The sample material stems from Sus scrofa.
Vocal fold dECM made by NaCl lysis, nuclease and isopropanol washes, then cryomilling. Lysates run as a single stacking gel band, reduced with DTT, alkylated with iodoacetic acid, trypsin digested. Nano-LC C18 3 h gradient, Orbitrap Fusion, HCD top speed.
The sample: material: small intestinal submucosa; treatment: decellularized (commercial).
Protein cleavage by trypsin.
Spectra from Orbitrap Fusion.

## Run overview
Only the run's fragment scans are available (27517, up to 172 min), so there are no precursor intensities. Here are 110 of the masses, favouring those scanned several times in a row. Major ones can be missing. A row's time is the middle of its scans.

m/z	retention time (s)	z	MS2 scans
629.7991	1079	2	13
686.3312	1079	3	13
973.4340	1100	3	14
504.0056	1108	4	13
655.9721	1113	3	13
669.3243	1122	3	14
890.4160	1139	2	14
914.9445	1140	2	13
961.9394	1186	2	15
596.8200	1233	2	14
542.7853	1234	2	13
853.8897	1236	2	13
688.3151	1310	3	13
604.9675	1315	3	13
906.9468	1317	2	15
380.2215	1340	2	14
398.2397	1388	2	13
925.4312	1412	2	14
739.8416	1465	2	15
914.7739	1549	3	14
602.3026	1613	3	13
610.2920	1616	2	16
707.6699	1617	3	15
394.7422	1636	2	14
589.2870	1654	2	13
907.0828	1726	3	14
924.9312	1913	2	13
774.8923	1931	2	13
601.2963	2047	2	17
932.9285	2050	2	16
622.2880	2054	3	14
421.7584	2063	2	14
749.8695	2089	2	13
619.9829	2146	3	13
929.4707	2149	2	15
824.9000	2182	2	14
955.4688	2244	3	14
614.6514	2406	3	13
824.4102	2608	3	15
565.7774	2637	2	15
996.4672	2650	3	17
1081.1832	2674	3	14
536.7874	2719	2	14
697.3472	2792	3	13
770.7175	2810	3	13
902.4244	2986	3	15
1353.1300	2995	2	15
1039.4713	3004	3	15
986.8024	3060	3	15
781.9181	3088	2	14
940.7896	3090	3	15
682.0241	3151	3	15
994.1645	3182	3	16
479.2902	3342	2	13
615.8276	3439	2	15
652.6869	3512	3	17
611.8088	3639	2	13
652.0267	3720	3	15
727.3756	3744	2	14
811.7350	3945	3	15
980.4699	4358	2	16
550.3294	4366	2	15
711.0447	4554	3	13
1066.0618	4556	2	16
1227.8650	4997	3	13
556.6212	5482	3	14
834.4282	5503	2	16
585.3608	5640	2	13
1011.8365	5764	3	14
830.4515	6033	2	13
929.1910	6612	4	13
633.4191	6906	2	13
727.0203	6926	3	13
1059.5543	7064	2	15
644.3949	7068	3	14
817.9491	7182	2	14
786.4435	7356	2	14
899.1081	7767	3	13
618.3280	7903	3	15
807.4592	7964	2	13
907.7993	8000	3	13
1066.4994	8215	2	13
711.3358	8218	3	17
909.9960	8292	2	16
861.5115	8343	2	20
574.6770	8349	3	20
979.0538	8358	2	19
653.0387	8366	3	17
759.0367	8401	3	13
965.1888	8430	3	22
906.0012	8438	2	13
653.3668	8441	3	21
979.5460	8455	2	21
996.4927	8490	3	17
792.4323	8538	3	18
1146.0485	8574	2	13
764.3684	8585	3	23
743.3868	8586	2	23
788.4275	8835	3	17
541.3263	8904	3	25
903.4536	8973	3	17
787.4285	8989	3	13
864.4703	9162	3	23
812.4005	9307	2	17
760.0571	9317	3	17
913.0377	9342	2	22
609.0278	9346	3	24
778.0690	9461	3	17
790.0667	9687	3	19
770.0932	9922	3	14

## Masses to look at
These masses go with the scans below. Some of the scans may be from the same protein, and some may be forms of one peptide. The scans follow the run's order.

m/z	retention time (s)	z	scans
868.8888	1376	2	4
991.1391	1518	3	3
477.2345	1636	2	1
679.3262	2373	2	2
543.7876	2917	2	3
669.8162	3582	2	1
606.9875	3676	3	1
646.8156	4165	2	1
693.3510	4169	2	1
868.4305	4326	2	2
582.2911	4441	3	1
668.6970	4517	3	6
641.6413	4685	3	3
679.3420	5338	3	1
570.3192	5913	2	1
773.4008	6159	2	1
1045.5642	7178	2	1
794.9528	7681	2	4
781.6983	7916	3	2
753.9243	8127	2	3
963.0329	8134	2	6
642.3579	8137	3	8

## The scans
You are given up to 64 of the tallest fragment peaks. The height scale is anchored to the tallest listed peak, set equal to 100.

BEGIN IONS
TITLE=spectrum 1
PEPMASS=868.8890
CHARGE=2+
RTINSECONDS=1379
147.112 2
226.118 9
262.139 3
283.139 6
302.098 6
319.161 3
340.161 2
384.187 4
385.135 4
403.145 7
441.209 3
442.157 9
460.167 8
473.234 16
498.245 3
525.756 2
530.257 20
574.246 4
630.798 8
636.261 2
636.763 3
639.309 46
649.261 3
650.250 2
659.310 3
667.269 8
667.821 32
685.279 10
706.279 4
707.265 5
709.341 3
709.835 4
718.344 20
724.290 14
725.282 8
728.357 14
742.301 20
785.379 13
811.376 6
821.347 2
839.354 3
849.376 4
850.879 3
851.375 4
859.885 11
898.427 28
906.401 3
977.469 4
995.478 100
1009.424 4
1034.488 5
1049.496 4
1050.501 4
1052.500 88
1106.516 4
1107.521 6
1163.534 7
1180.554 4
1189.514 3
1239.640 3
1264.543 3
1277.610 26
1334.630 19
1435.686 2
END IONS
Peak identities: 147.112 y1 +K, 728.357 y7, 898.427 y9 +GP[Oxidation], 995.478 y10 +P, 498.245 y10^2, 1052.500 y11 +G, 1180.554 y12 +Q, 685.279 b7, 742.301 b8 +G, 839.354 b9 +P, 1009.424 b11 +GP[Oxidation], 441.209 y9-NH3^2, 1163.534 y12-NH3, 667.269 b7-H2O, 724.290 b8-H2O, 821.347 b9-H2O, 859.885 precursor-H2O^2, 283.139 internal-QGP, 340.161 internal-QGPG
Candidate peptides:
1) GESGP[Oxidation]P[Oxidation]QGPGP[Oxidation]QGP[Oxidation]P[Oxidation]GP[Oxidation]K, 25%
2) GESGP[Oxidation]P[Oxidation]GQPGP[Oxidation]QGP[Oxidation]P[Oxidation]GP[Oxidation]K, 15%

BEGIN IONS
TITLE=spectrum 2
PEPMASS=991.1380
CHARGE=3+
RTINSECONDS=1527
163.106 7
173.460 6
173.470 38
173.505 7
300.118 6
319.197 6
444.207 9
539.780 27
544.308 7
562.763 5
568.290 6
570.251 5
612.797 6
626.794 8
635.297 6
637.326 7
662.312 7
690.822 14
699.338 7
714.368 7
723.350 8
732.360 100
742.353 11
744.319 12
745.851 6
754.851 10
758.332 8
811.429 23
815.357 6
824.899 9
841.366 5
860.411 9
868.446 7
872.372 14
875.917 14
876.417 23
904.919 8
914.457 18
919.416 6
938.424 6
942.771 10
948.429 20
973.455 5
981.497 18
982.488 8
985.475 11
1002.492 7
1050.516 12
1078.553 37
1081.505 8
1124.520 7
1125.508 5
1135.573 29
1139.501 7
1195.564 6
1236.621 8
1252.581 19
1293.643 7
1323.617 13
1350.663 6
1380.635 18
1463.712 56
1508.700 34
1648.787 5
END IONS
Peak identities: no assignments
Candidate peptides: no reliable match

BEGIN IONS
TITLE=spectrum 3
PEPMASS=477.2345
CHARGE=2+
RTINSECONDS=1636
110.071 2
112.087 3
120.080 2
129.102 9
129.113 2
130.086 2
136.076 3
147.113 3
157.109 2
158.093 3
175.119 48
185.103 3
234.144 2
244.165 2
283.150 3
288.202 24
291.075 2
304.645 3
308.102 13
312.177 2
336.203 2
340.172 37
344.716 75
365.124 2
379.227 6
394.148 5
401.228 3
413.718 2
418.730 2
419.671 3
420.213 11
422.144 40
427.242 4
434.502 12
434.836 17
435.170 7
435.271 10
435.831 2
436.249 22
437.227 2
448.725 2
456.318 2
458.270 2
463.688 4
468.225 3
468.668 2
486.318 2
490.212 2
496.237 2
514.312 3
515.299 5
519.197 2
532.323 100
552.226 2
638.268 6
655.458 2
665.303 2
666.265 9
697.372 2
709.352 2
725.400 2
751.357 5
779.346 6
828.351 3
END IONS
Peak identities: 175.119 y1 +R, 288.202 y2 +L, 435.271 y3 +F, 532.323 y4 +P, 344.716 y5^2 +R, 420.213 y6^2 +C[Trioxidation], 448.725 y7^2 +G, 422.144 b4, 519.197 b5 +P, 666.265 b6 +F, 779.346 b7 +L, 157.109 y1-H2O, 158.093 y1-NH3, 514.312 y4-H2O, 515.299 y4-NH3, 336.203 y5-NH3^2, 394.148 a4, 638.268 a6, 751.357 a7, 468.225 precursor-H2O^2, 308.102 internal-C[Trioxidation]R, 365.124 internal-GC[Trioxidation]R, 401.228 internal-RPF, 552.226 internal-C[Trioxidation]RPF, 112.087 immonium R-NH3, 120.080 immonium F, 129.113 immonium R
Candidate peptides:
1) GGC[Trioxidation]RPFLR, 90%

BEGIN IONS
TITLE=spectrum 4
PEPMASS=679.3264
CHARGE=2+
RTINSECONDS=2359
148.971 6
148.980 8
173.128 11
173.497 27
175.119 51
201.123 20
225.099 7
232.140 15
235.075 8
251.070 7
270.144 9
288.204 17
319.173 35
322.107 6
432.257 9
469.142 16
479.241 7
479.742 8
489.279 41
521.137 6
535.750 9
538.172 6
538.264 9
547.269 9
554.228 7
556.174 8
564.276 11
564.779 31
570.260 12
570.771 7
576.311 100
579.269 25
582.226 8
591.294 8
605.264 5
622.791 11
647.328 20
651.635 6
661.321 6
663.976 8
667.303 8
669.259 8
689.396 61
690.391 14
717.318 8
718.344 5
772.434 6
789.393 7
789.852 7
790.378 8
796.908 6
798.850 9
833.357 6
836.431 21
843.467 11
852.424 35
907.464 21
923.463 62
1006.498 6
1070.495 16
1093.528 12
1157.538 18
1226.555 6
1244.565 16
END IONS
Peak identities: 175.119 y1 +R, 232.140 y2 +G, 319.173 y3 +S, 432.257 y4 +L, 489.279 y5 +G, 576.311 y6 +S, 689.396 y7 +I, 852.424 y8 +M[Dioxidation], 923.463 y9 +A, 1070.495 y10 +M[Oxidation], 535.750 y10^2, 1157.538 y11 +S, 579.269 y11^2, 1244.565 y12 +S, 622.791 y12^2, 201.123 b2 +LS, 669.259 b6, 1006.498 y10-CH4SO, 1093.528 y11-CH4SO, 547.269 y11-CH4SO^2, 570.260 y11-H2O^2, 1226.555 y12-H2O, 270.144 b3-H2O, 605.264 b6-CH4SO, 718.344 b7-CH4SO, 173.128 a2, 647.328 precursor-CH4SO^2, 235.075 internal-SM[Oxidation], 322.107 internal-SSM[Oxidation], 469.142 internal-SM[Oxidation]AM[Dioxidation]
Candidate peptides:
1) LSSM[Oxidation]AM[Dioxidation]ISGLSGR, 90%

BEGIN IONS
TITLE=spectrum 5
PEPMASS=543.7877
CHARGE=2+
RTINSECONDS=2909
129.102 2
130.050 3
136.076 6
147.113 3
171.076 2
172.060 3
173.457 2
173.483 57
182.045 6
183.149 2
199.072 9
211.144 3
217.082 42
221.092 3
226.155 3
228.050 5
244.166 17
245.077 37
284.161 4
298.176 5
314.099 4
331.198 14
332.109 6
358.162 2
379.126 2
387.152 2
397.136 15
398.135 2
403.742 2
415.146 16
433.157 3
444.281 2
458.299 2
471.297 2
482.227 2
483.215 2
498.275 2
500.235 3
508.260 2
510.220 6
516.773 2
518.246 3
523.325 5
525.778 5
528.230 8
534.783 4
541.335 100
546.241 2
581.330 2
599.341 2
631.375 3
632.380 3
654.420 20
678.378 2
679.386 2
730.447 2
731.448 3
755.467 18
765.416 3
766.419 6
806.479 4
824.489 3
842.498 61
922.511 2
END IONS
Peak identities: 147.113 y1 +K, 244.166 y2 +P, 331.198 y3 +S, 444.281 y4 +L, 541.335 y5 +P, 654.420 y6 +I, 755.467 y7 +T, 842.498 y8 +S, 245.077 b2 +DE, 332.109 b3 +S, 433.157 b4 +T, 546.241 b5 +I, 129.102 y1-H2O, 226.155 y2-H2O, 523.325 y5-H2O, 824.489 y8-H2O, 314.099 b3-H2O, 415.146 b4-H2O, 528.230 b5-H2O, 217.082 a2, 518.246 a5, 534.783 precursor-H2O^2, 183.149 internal-IP-CO, 211.144 internal-IP, 298.176 internal-PLS
Candidate peptides:
1) DESTIPLSPK, 99%

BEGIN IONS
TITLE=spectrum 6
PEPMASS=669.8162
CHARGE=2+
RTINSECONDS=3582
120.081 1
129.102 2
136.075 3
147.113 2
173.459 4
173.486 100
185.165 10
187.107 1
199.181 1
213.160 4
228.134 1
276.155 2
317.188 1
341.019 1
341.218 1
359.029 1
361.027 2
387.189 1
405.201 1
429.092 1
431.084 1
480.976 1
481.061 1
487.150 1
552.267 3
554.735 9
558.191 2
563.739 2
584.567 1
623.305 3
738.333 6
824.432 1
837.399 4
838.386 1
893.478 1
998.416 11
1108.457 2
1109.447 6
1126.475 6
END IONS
Peak identities: 147.113 y1 +K, 276.155 y2 +E, 405.201 y3 +E, 552.267 y4 +F, 623.305 y5 +A, 738.333 y6 +D, 837.399 y7 +V, 998.416 y8 +C[Carboxymethyl], 1126.475 y9 +Q, 563.739 y9^2, 213.160 b2 +LV, 341.218 b3 +Q, 129.102 y1-H2O, 387.189 y3-H2O, 1108.457 y9-H2O, 1109.447 y9-NH3, 554.735 y9-H2O^2, 185.165 a2, 120.081 immonium F
Candidate peptides:
1) LVQC[Carboxymethyl]VDAFEEK, 99%

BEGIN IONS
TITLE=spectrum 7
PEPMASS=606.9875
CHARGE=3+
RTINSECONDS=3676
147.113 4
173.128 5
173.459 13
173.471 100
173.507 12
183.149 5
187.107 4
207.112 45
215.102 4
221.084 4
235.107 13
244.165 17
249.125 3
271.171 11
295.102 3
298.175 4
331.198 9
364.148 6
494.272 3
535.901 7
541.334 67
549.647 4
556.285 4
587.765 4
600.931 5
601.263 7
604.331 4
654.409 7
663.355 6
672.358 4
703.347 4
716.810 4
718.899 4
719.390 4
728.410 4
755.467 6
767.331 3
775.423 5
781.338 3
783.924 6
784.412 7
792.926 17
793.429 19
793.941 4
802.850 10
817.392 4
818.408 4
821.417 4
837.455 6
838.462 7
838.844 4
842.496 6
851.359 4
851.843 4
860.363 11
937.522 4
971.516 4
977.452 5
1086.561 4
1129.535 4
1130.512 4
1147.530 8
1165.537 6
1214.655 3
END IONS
Against scan 5, this peptide measures about 732.38 Da heavier. Recurring here: scan 5's y1, y2, y3, y5, y6, y7 and y8. Shifted by that mass: that scan's b2 to 977.452 (b8 here), b4 to 1165.537 (b10 here).
Peak identities: 147.113 y1 +K, 244.165 y2 +P, 331.198 y3 +S, 541.334 y5 +PL, 271.171 y5^2, 654.409 y6 +I, 755.467 y7 +T, 842.496 y8 +S, 1086.561 y10 +DE, 1214.655 y11 +K, 728.410 y13^2 +LQ, 792.926 y14^2 +E, 235.107 b2 +SF, 364.148 b3 +E, 977.452 b8, 1165.537 b10 +ST, 663.355 y12-NH3^2, 719.390 y13-H2O^2, 783.924 y14-H2O^2, 784.412 y14-NH3^2, 1147.530 b10-H2O, 207.112 a2, 298.175 internal-PLS, 793.429 y14^2+i
Candidate peptides:
1) SFELQKDESTIPLSPK, 99%

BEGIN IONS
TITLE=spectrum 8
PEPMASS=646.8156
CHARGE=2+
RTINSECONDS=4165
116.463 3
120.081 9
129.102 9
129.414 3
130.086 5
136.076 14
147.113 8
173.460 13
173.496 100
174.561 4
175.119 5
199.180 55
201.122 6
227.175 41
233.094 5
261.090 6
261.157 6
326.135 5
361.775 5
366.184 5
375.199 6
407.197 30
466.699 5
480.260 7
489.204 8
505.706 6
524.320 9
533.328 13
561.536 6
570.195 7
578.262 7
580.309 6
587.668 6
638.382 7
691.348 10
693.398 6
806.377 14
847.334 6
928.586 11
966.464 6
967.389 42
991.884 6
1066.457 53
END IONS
Peak identities: 147.113 y1 +K, 407.197 y3 +P[Oxidation]M[Oxidation], 578.262 y5 +GN, 691.348 y6 +L, 806.377 y7 +D, 967.389 y8 +C[Carboxymethyl], 1066.457 y9 +V, 227.175 b2 +LL, 129.102 y1-H2O, 130.086 y1-NH3, 199.180 a2, 233.094 internal-VC[Carboxymethyl]-CO, 261.090 internal-VC[Carboxymethyl], 489.204 internal-LVC[Carboxymethyl]D
Candidate peptides:
1) LLVC[Carboxymethyl]DLGNP[Oxidation]M[Oxidation]K, 90%

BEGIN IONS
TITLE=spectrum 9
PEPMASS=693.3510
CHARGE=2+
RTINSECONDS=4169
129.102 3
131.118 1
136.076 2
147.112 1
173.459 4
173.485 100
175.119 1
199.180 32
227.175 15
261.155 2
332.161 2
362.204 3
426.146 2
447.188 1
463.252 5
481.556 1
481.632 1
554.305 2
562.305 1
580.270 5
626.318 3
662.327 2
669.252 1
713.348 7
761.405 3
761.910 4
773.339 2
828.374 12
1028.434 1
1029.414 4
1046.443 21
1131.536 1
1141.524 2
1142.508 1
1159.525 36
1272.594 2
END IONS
Peak identities: 147.112 y1 +K, 261.155 y2 +N, 362.204 y3 +T, 463.252 y4 +T, 626.318 y5 +Y, 713.348 y6 +S, 828.374 y7 +D, 1046.443 y8 +W[Dioxidation], 1159.525 y9 +I, 580.270 y9^2, 227.175 b2 +LI, 129.102 y1-H2O, 1028.434 y8-H2O, 1029.414 y8-NH3, 1141.524 y9-H2O, 1142.508 y9-NH3, 199.180 a2, 332.161 internal-IW[Dioxidation], 447.188 internal-IW[Dioxidation]D, 136.076 immonium Y
Candidate peptides:
1) LIIW[Dioxidation]DSYTTNK, 90%

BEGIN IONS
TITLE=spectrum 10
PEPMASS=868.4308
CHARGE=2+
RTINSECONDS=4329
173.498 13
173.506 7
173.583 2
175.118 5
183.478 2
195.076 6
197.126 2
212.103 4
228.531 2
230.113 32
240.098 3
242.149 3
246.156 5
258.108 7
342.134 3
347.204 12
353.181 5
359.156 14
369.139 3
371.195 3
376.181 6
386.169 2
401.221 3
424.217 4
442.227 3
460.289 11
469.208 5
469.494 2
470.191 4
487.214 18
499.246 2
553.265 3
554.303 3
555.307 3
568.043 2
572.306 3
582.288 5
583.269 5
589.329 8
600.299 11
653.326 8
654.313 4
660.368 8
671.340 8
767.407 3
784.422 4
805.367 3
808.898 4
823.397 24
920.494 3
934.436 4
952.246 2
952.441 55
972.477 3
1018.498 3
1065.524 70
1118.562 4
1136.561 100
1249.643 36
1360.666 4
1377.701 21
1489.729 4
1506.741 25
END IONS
Peak identities: 175.118 y1 +R, 246.156 y2 +A, 347.204 y3 +T, 460.289 y4 +L, 589.329 y5 +E, 660.368 y6 +A, 823.397 y7 +M[Dioxidation], 952.441 y8 +E, 1065.524 y9 +L, 1136.561 y10 +A, 1249.643 y11 +L, 1377.701 y12 +Q, 1506.741 y13 +E, 230.113 b2 +TQ, 359.156 b3 +E, 487.214 b4 +Q, 600.299 b5 +L, 671.340 b6 +A, 784.422 b7 +L, 572.306 y5-NH3, 934.436 y8-H2O, 1118.562 y10-H2O, 1360.666 y12-NH3, 1489.729 y13-NH3, 808.898 y14-H2O^2, 212.103 b2-H2O, 342.134 b3-NH3, 469.208 b4-H2O, 470.191 b4-NH3, 582.288 b5-H2O, 583.269 b5-NH3, 653.326 b6-H2O, 654.313 b6-NH3, 240.098 internal-QE-H2O, 242.149 internal-QL, 258.108 internal-QE, 353.181 internal-EQL-H2O, 371.195 internal-EQL, 386.169 internal-QEQ, 442.227 internal-EQLA
Candidate peptides:
1) TQEQLALEM[Dioxidation]AELTAR, 90%

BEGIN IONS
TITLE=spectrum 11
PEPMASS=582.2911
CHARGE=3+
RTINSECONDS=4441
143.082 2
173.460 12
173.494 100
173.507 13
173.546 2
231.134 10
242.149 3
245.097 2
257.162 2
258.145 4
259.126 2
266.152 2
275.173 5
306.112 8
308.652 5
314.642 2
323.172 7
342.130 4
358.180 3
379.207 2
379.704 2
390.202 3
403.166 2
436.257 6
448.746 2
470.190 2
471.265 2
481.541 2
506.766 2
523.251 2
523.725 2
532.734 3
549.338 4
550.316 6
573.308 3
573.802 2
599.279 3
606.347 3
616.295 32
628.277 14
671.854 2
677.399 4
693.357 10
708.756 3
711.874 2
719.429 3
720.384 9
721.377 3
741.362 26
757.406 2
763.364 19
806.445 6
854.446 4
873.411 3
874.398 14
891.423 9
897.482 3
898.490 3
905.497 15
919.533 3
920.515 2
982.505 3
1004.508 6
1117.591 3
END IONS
Peak identities: 275.173 y2 +QK, 390.202 y3 +D, 616.295 y5 +PE, 308.652 y5^2, 763.364 y6 +F, 891.423 y7 +Q, 1004.508 y8 +I, 1117.591 y9 +I, 671.854 y11^2 +PQ, 720.384 y12^2 +P, 143.082 b2 +AA, 306.112 b3 +M[Dioxidation], 403.166 b4 +P, 628.277 b6 +PQ, 741.362 b7 +I, 854.446 b8 +I, 982.505 b9 +Q, 257.162 y2-H2O, 258.145 y2-NH3, 873.411 y7-H2O, 874.398 y7-NH3, 711.874 y12-NH3^2, 323.172 internal-PPQ, 342.130 internal-PED, 436.257 internal-PPQI, 470.190 internal-PEDQ, 549.338 internal-PPQII, 677.399 internal-PPQIIQ
Candidate peptides:
1) AAM[Dioxidation]PPQIIQFPEDQK, 90%

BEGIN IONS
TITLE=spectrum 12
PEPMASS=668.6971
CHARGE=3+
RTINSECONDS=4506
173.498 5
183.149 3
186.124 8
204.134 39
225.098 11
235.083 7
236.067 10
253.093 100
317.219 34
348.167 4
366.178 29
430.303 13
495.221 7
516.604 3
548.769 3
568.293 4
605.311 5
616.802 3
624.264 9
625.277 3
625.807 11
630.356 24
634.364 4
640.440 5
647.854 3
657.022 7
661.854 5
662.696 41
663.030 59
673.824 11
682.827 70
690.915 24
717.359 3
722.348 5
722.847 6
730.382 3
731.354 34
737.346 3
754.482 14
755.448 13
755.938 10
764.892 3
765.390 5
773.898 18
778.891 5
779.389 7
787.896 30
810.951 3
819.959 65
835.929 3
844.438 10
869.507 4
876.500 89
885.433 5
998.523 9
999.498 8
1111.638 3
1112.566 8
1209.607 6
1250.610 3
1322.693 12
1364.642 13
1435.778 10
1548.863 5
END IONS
Peak identities: 204.134 y2 +GK, 317.219 y3 +L, 430.303 y4 +I, 640.440 y6 +PI, 754.482 y7 +N, 869.507 y8 +D, 1111.638 y10 +LE, 690.915 y12^2 +IR, 819.959 y14^2 +EE, 876.500 y15^2 +I, 630.356 y16^3 +H, 253.093 b2 +DH, 366.178 b3 +I, 495.221 b4 +E, 624.264 b5 +E, 737.346 b6 +I, 568.293 b9^2 +RLE, 1250.610 b10 +D, 625.807 b10^2, 1364.642 b11 +N, 682.827 b11^2, 731.354 b12^2 +P, 787.896 b13^2 +I, 844.438 b14^2 +I, 186.124 y2-H2O, 810.951 y14-H2O^2, 235.083 b2-H2O, 348.167 b3-H2O, 616.802 b10-H2O^2, 673.824 b11-H2O^2, 722.348 b12-H2O^2, 722.847 b12-NH3^2, 778.891 b13-H2O^2, 779.389 b13-NH3^2, 835.929 b14-NH3^2, 225.098 a2, 662.696 precursor-H2O^3, 663.030 precursor-H2O^3+i
Candidate peptides:
1) DHIEEIRLEDNPIILGK, 99%

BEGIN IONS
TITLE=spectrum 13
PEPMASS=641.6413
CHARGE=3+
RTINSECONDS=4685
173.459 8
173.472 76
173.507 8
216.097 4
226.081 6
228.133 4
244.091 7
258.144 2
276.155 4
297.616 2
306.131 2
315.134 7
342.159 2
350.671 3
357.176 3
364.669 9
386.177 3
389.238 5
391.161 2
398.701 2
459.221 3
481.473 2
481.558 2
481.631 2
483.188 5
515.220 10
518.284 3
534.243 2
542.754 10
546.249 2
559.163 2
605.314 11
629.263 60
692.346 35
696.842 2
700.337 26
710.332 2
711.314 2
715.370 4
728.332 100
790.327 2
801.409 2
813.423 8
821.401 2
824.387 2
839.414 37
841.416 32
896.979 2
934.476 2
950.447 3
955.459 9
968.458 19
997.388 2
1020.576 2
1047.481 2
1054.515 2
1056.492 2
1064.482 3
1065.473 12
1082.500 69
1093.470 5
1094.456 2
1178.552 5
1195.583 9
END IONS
Peak identities: 276.155 y2 +EK, 389.238 y3 +L, 518.284 y4 +E, 605.314 y5 +S, 692.346 y6 +S, 839.414 y7 +F, 968.458 y8 +E, 1082.500 y9 +N, 1195.583 y10 +I, 386.177 b3 +RDN, 515.220 b4 +E, 629.263 b5 +N, 315.134 b5^2, 728.332 b6 +V, 364.669 b6^2, 841.416 b7 +I, 955.459 b8 +N, 542.754 b9^2 +E, 824.387 b14^2, 258.144 y2-H2O, 821.401 y7-H2O, 950.447 y8-H2O, 1064.482 y9-H2O, 1065.473 y9-NH3, 1178.552 y10-NH3, 306.131 b5-H2O^2, 534.243 b9-NH3^2, 700.337 a6, 813.423 a7, 216.097 internal-NE-CO, 226.081 internal-NE-H2O, 228.133 internal-IN, 244.091 internal-NE, 357.176 internal-INE, 391.161 internal-NEF
Candidate peptides:
1) RDNENVINEFSSELEK, 99%

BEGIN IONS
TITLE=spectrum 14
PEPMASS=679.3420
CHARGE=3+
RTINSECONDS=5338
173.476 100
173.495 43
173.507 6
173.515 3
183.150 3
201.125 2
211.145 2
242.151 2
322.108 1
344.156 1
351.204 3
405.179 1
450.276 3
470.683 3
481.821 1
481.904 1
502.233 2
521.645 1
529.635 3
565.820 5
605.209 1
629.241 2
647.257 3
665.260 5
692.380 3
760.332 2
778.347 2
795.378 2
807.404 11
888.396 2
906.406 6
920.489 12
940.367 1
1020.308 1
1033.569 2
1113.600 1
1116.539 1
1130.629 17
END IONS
Peak identities: 351.204 y3 +GFK, 450.276 y4 +V, 692.380 y6 +NQ, 807.404 y7 +D, 920.489 y8 +L, 1033.569 y9 +L, 1130.629 y10 +P, 565.820 y10^2, 344.156 b5, 502.233 b7 +SA, 665.260 b8 +M[Dioxidation], 778.347 b9 +L, 906.406 b10 +Q, 1116.539 b12 +PL, 1113.600 y10-NH3, 647.257 b8-H2O, 760.332 b9-H2O, 888.396 b10-H2O, 322.108 internal-SAM[Dioxidation]
Candidate peptides:
1) AGGSASAM[Dioxidation]LQPLLDNQVGFK, 85%

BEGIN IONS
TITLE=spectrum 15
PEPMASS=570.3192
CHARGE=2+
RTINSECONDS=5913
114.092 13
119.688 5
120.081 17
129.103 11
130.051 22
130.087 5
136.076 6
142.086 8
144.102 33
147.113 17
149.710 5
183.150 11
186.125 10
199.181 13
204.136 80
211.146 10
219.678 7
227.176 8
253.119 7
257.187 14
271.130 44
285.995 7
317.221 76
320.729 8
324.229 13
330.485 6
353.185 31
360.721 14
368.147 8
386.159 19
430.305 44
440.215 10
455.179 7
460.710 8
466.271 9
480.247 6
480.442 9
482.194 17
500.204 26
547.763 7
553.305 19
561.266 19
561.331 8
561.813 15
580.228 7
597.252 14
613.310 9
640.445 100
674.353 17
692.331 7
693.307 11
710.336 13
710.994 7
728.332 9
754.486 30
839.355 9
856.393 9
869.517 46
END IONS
Relative to scan 12, the neutral mass is about 864.45 Da lighter. The peaks in common include that scan's y2, y3, y4, y6, y7 and y8. Moved by the same mass: scan 12's b10 to 386.159 (b3 here), b11 to 500.204 (b4 here).
Peak identities: 147.113 y1 +K, 204.136 y2 +G, 317.221 y3 +L, 430.305 y4 +I, 640.445 y6 +PI, 320.729 y6^2, 754.486 y7 +N, 869.517 y8 +D, 142.086 b1 +[Formyl]-L, 271.130 b2 +E, 386.159 b3 +D, 500.204 b4 +N, 597.252 b5 +P, 710.336 b6 +I, 129.103 y1-H2O, 130.087 y1-NH3, 186.125 y2-H2O, 253.119 b2-H2O, 368.147 b3-H2O, 482.194 b4-H2O, 580.228 b5-NH3, 692.331 b6-H2O, 693.307 b6-NH3, 114.092 a1, 561.813 precursor-NH3^2, 183.150 internal-PI-CO, 199.181 internal-II-CO, 211.146 internal-PI, 227.176 internal-II, 324.229 internal-PII, 440.215 internal-DNPI
Candidate peptides:
1) [Formyl]-LEDNPIILGK, 85%

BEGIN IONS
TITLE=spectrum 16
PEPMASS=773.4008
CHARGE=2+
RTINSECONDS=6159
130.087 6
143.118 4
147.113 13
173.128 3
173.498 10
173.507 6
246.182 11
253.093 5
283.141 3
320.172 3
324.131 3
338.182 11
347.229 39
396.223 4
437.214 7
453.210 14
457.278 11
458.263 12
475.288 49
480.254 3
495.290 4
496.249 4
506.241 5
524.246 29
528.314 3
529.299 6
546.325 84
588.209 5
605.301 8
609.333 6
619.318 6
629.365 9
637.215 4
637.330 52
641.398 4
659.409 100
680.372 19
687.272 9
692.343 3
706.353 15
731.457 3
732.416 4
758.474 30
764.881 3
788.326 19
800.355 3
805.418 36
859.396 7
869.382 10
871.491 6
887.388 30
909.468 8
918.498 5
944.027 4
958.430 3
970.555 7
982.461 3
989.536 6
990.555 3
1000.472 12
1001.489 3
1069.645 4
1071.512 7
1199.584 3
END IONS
Peak identities: 147.113 y1 +K, 246.182 y2 +V, 347.229 y3 +T, 475.288 y4 +Q, 546.325 y5 +A, 659.409 y6 +L, 758.474 y7 +V, 909.468 y8 +C[Trioxidation], 338.182 b3 +SLH, 453.210 b4 +D, 524.246 b5 +A, 637.330 b6 +L, 788.326 b7 +C[Trioxidation], 887.388 b8 +V, 1000.472 b9 +L, 1071.512 b10 +A, 1199.584 b11 +Q, 130.087 y1-NH3, 457.278 y4-H2O, 458.263 y4-NH3, 528.314 y5-H2O, 529.299 y5-NH3, 641.398 y6-H2O, 320.172 b3-H2O, 506.241 b5-H2O, 619.318 b6-H2O, 869.382 b8-H2O, 982.461 b9-H2O, 173.128 a2, 496.249 a5, 609.333 a6, 859.396 a8, 764.881 precursor-NH3^2, 253.093 internal-HD, 324.131 internal-HDA, 437.214 internal-LHDA
Candidate peptides:
1) SLHDALC[Trioxidation]VLAQTVK, 90%

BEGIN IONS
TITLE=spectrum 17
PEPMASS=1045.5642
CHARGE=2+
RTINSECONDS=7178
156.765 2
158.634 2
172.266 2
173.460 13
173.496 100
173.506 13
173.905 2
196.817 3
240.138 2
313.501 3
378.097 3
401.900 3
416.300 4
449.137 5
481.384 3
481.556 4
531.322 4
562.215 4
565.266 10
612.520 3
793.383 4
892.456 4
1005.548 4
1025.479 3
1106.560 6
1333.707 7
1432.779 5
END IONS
Peak identities: 565.266 y5, 793.383 y7 +DL, 892.456 y8 +V, 1005.548 y9 +L, 1106.560 y10 +T, 1333.707 y12 +NL, 1432.779 y13 +V
Candidate peptides:
1) IFSPNVVNLTLVDLP[Oxidation]GM[Oxidation]TK, 40%

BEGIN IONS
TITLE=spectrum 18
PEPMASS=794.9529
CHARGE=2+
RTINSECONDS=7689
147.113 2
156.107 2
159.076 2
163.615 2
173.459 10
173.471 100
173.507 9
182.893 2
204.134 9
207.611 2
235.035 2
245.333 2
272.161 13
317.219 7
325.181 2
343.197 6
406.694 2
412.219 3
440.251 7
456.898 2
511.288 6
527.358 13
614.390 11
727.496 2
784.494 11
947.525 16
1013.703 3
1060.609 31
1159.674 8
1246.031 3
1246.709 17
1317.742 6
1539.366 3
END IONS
Peak identities: 147.113 y1 +K, 204.134 y2 +G, 317.219 y3 +L, 527.358 y5 +PI, 614.390 y6 +S, 784.494 y8 +GL, 947.525 y9 +M[Dioxidation], 1060.609 y10 +I, 1159.674 y11 +V, 1246.709 y12 +S, 1317.742 y13 +A, 159.076 b2 +SA, 272.161 b3 +L, 343.197 b4 +A, 412.219 b5-H2O, 511.288 b6-H2O
Candidate peptides:
1) SALASVIM[Dioxidation]GLSPILGK, 90%

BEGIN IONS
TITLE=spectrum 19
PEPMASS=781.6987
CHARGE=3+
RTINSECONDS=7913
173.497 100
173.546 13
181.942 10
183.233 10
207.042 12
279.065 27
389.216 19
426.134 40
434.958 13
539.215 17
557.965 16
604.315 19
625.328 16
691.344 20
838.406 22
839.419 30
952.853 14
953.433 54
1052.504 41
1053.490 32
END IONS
Peak identities: 389.216 y3 +NQK, 604.315 y5 +TN, 691.344 y6 +S, 838.406 y7 +F, 953.433 y8 +D, 1052.504 y9 +V, 279.065 b2 +DM[Dioxidation], 426.134 b3 +F, 539.215 b4 +L
Candidate peptides:
1) DM[Dioxidation]FLQPDLDALVDFSTNNQK, 40%

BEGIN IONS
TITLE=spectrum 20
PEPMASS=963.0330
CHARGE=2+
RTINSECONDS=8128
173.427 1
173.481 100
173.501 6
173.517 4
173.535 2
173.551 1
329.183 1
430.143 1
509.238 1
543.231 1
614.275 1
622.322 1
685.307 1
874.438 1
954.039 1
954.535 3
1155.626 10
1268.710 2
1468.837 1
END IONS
Peak identities: 874.438 y8, 1155.626 y11 +PAI, 1268.710 y12 +L, 1468.837 y14 +SL, 329.183 b3 +QLS, 954.039 precursor-H2O^2, 954.535 precursor-NH3^2
Candidate peptides:
1) QLSQSLLPAIVELAEDAK, 90%

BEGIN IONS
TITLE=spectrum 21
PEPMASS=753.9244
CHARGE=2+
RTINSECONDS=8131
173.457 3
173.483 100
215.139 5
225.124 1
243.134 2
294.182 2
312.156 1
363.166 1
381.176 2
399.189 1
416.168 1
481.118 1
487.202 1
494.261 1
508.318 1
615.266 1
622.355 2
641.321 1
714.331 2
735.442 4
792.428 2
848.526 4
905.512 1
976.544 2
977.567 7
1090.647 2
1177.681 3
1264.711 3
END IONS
Peak identities: 294.182 y2 +FK, 508.318 y4 +TL, 622.355 y5 +N, 735.442 y6 +L, 848.526 y7 +L, 977.567 y8 +E, 1090.647 y9 +L, 1177.681 y10 +S, 1264.711 y11 +S, 243.134 b2 +EL, 225.124 b2-H2O, 312.156 b3-H2O, 399.189 b4-H2O, 641.321 b6-H2O, 215.139 a2
Candidate peptides:
1) ELSSLELLNTLFK, 99%

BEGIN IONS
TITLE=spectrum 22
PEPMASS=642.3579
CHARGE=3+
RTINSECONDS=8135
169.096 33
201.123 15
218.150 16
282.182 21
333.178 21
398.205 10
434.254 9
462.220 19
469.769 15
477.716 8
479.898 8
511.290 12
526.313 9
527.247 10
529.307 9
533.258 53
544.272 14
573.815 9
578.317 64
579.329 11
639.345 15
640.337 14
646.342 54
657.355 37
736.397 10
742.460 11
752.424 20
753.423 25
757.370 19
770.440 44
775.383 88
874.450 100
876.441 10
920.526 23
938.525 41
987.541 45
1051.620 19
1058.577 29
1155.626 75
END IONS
Peak identities: 218.150 y2 +AK, 333.178 y3 +D, 462.220 y4 +E, 533.258 y5 +A, 646.342 y6 +L, 775.383 y7 +E, 874.450 y8 +V, 987.541 y9 +I, 1058.577 y10 +A, 1155.626 y11 +P, 578.317 y11^2, 544.272 b5, 657.355 b6 +L, 770.440 b7 +L, 938.525 b9 +PA, 1051.620 b10 +I, 201.123 y2-NH3, 757.370 y7-H2O, 527.247 b5-NH3, 639.345 b6-H2O, 640.337 b6-NH3, 752.424 b7-H2O, 753.423 b7-NH3, 920.526 b9-H2O, 169.096 internal-PA, 282.182 internal-LPA
Candidate peptides:
1) QLSQSLLPAIVELAEDAK, 99%

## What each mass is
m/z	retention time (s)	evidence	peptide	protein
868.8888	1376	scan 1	GESGP[Oxidation]P[Oxidation]QGPGP[Oxidation]QGP[Oxidation]P[Oxidation]GP[Oxidation]K (only a guess)	-
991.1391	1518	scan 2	unassigned	-
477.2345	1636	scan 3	GGC[Trioxidation]RPFLR	Tensin 1 (A0A8D1EGZ7)
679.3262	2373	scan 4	LSSM[Oxidation]AM[Dioxidation]ISGLSGR	Myosin light chain kinase, smooth muscle (A0A8D1CAG3)
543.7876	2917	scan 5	DESTIPLSPK	OGN
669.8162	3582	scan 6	LVQC[Carboxymethyl]VDAFEEK	Myosin light chain kinase, smooth muscle (A0A8D1CAG3)
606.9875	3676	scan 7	SFELQKDESTIPLSPK	OGN
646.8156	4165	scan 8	LLVC[Carboxymethyl]DLGNP[Oxidation]M[Oxidation]K	Integrin alpha-5 (A0A481ARM8)
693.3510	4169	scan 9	LIIW[Dioxidation]DSYTTNK	Guanine nucleotide-binding protein G(I)/G(S)/G(T) subunit beta-2 (A0A480ZG01)
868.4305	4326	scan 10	TQEQLALEM[Dioxidation]AELTAR	MSN
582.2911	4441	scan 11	AAM[Dioxidation]PPQIIQFPEDQK	Myosin light chain kinase, smooth muscle (A0A8D1CAG3)
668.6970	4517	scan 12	DHIEEIRLEDNPIILGK	OGN
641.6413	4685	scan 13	RDNENVINEFSSELEK	Fibrinogen beta chain (A0A480TMT6)
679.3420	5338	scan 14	AGGSASAM[Dioxidation]LQPLLDNQVGFK	Proteasome subunit beta (A0A480LMY7)
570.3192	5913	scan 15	[Formyl]-LEDNPIILGK	OGN
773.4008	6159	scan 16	SLHDALC[Trioxidation]VLAQTVK	CCT2
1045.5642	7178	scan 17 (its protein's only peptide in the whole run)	IFSPNVVNLTLVDLP[Oxidation]GM[Oxidation]TK (only a guess)	Dynamin-1-like protein (A0A4X1VVA7), if the peptide is right (rests on one peptide)
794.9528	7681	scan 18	SALASVIM[Dioxidation]GLSPILGK	PPP2R1A
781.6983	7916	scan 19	DM[Dioxidation]FLQPDLDALVDFSTNNQK (only a guess)	MYBBP1A, if the peptide is right
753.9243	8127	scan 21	ELSSLELLNTLFK	MYBBP1A
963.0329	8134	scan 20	QLSQSLLPAIVELAEDAK	PPP2R1A (or a close relative)
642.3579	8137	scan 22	QLSQSLLPAIVELAEDAK	PPP2R1A (or a close relative)

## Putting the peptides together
- Scans 4, 6 and 11: 3 peptides of Myosin light chain kinase, smooth muscle (A0A8D1CAG3). These scans cover residues 1317-1331, 1604-1614 and 1841-1853 of its 1999 residues.
- Scans 5, 7, 12 and 15: 4 peptides of Mimecan (OGN, A0A8D0X3E2). These scans cover residues 70-85 and 265-281 of its 298 residues.
- Scans 18, 20 and 22: 2 peptides of Serine/threonine-protein phosphatase 2A 65 kDa regulatory subunit A alpha isoform (PPP2R1A, P54612). These scans cover residues 343-358 and 399-416 of its 589 residues. 1 of the peptides could also come from a close relative.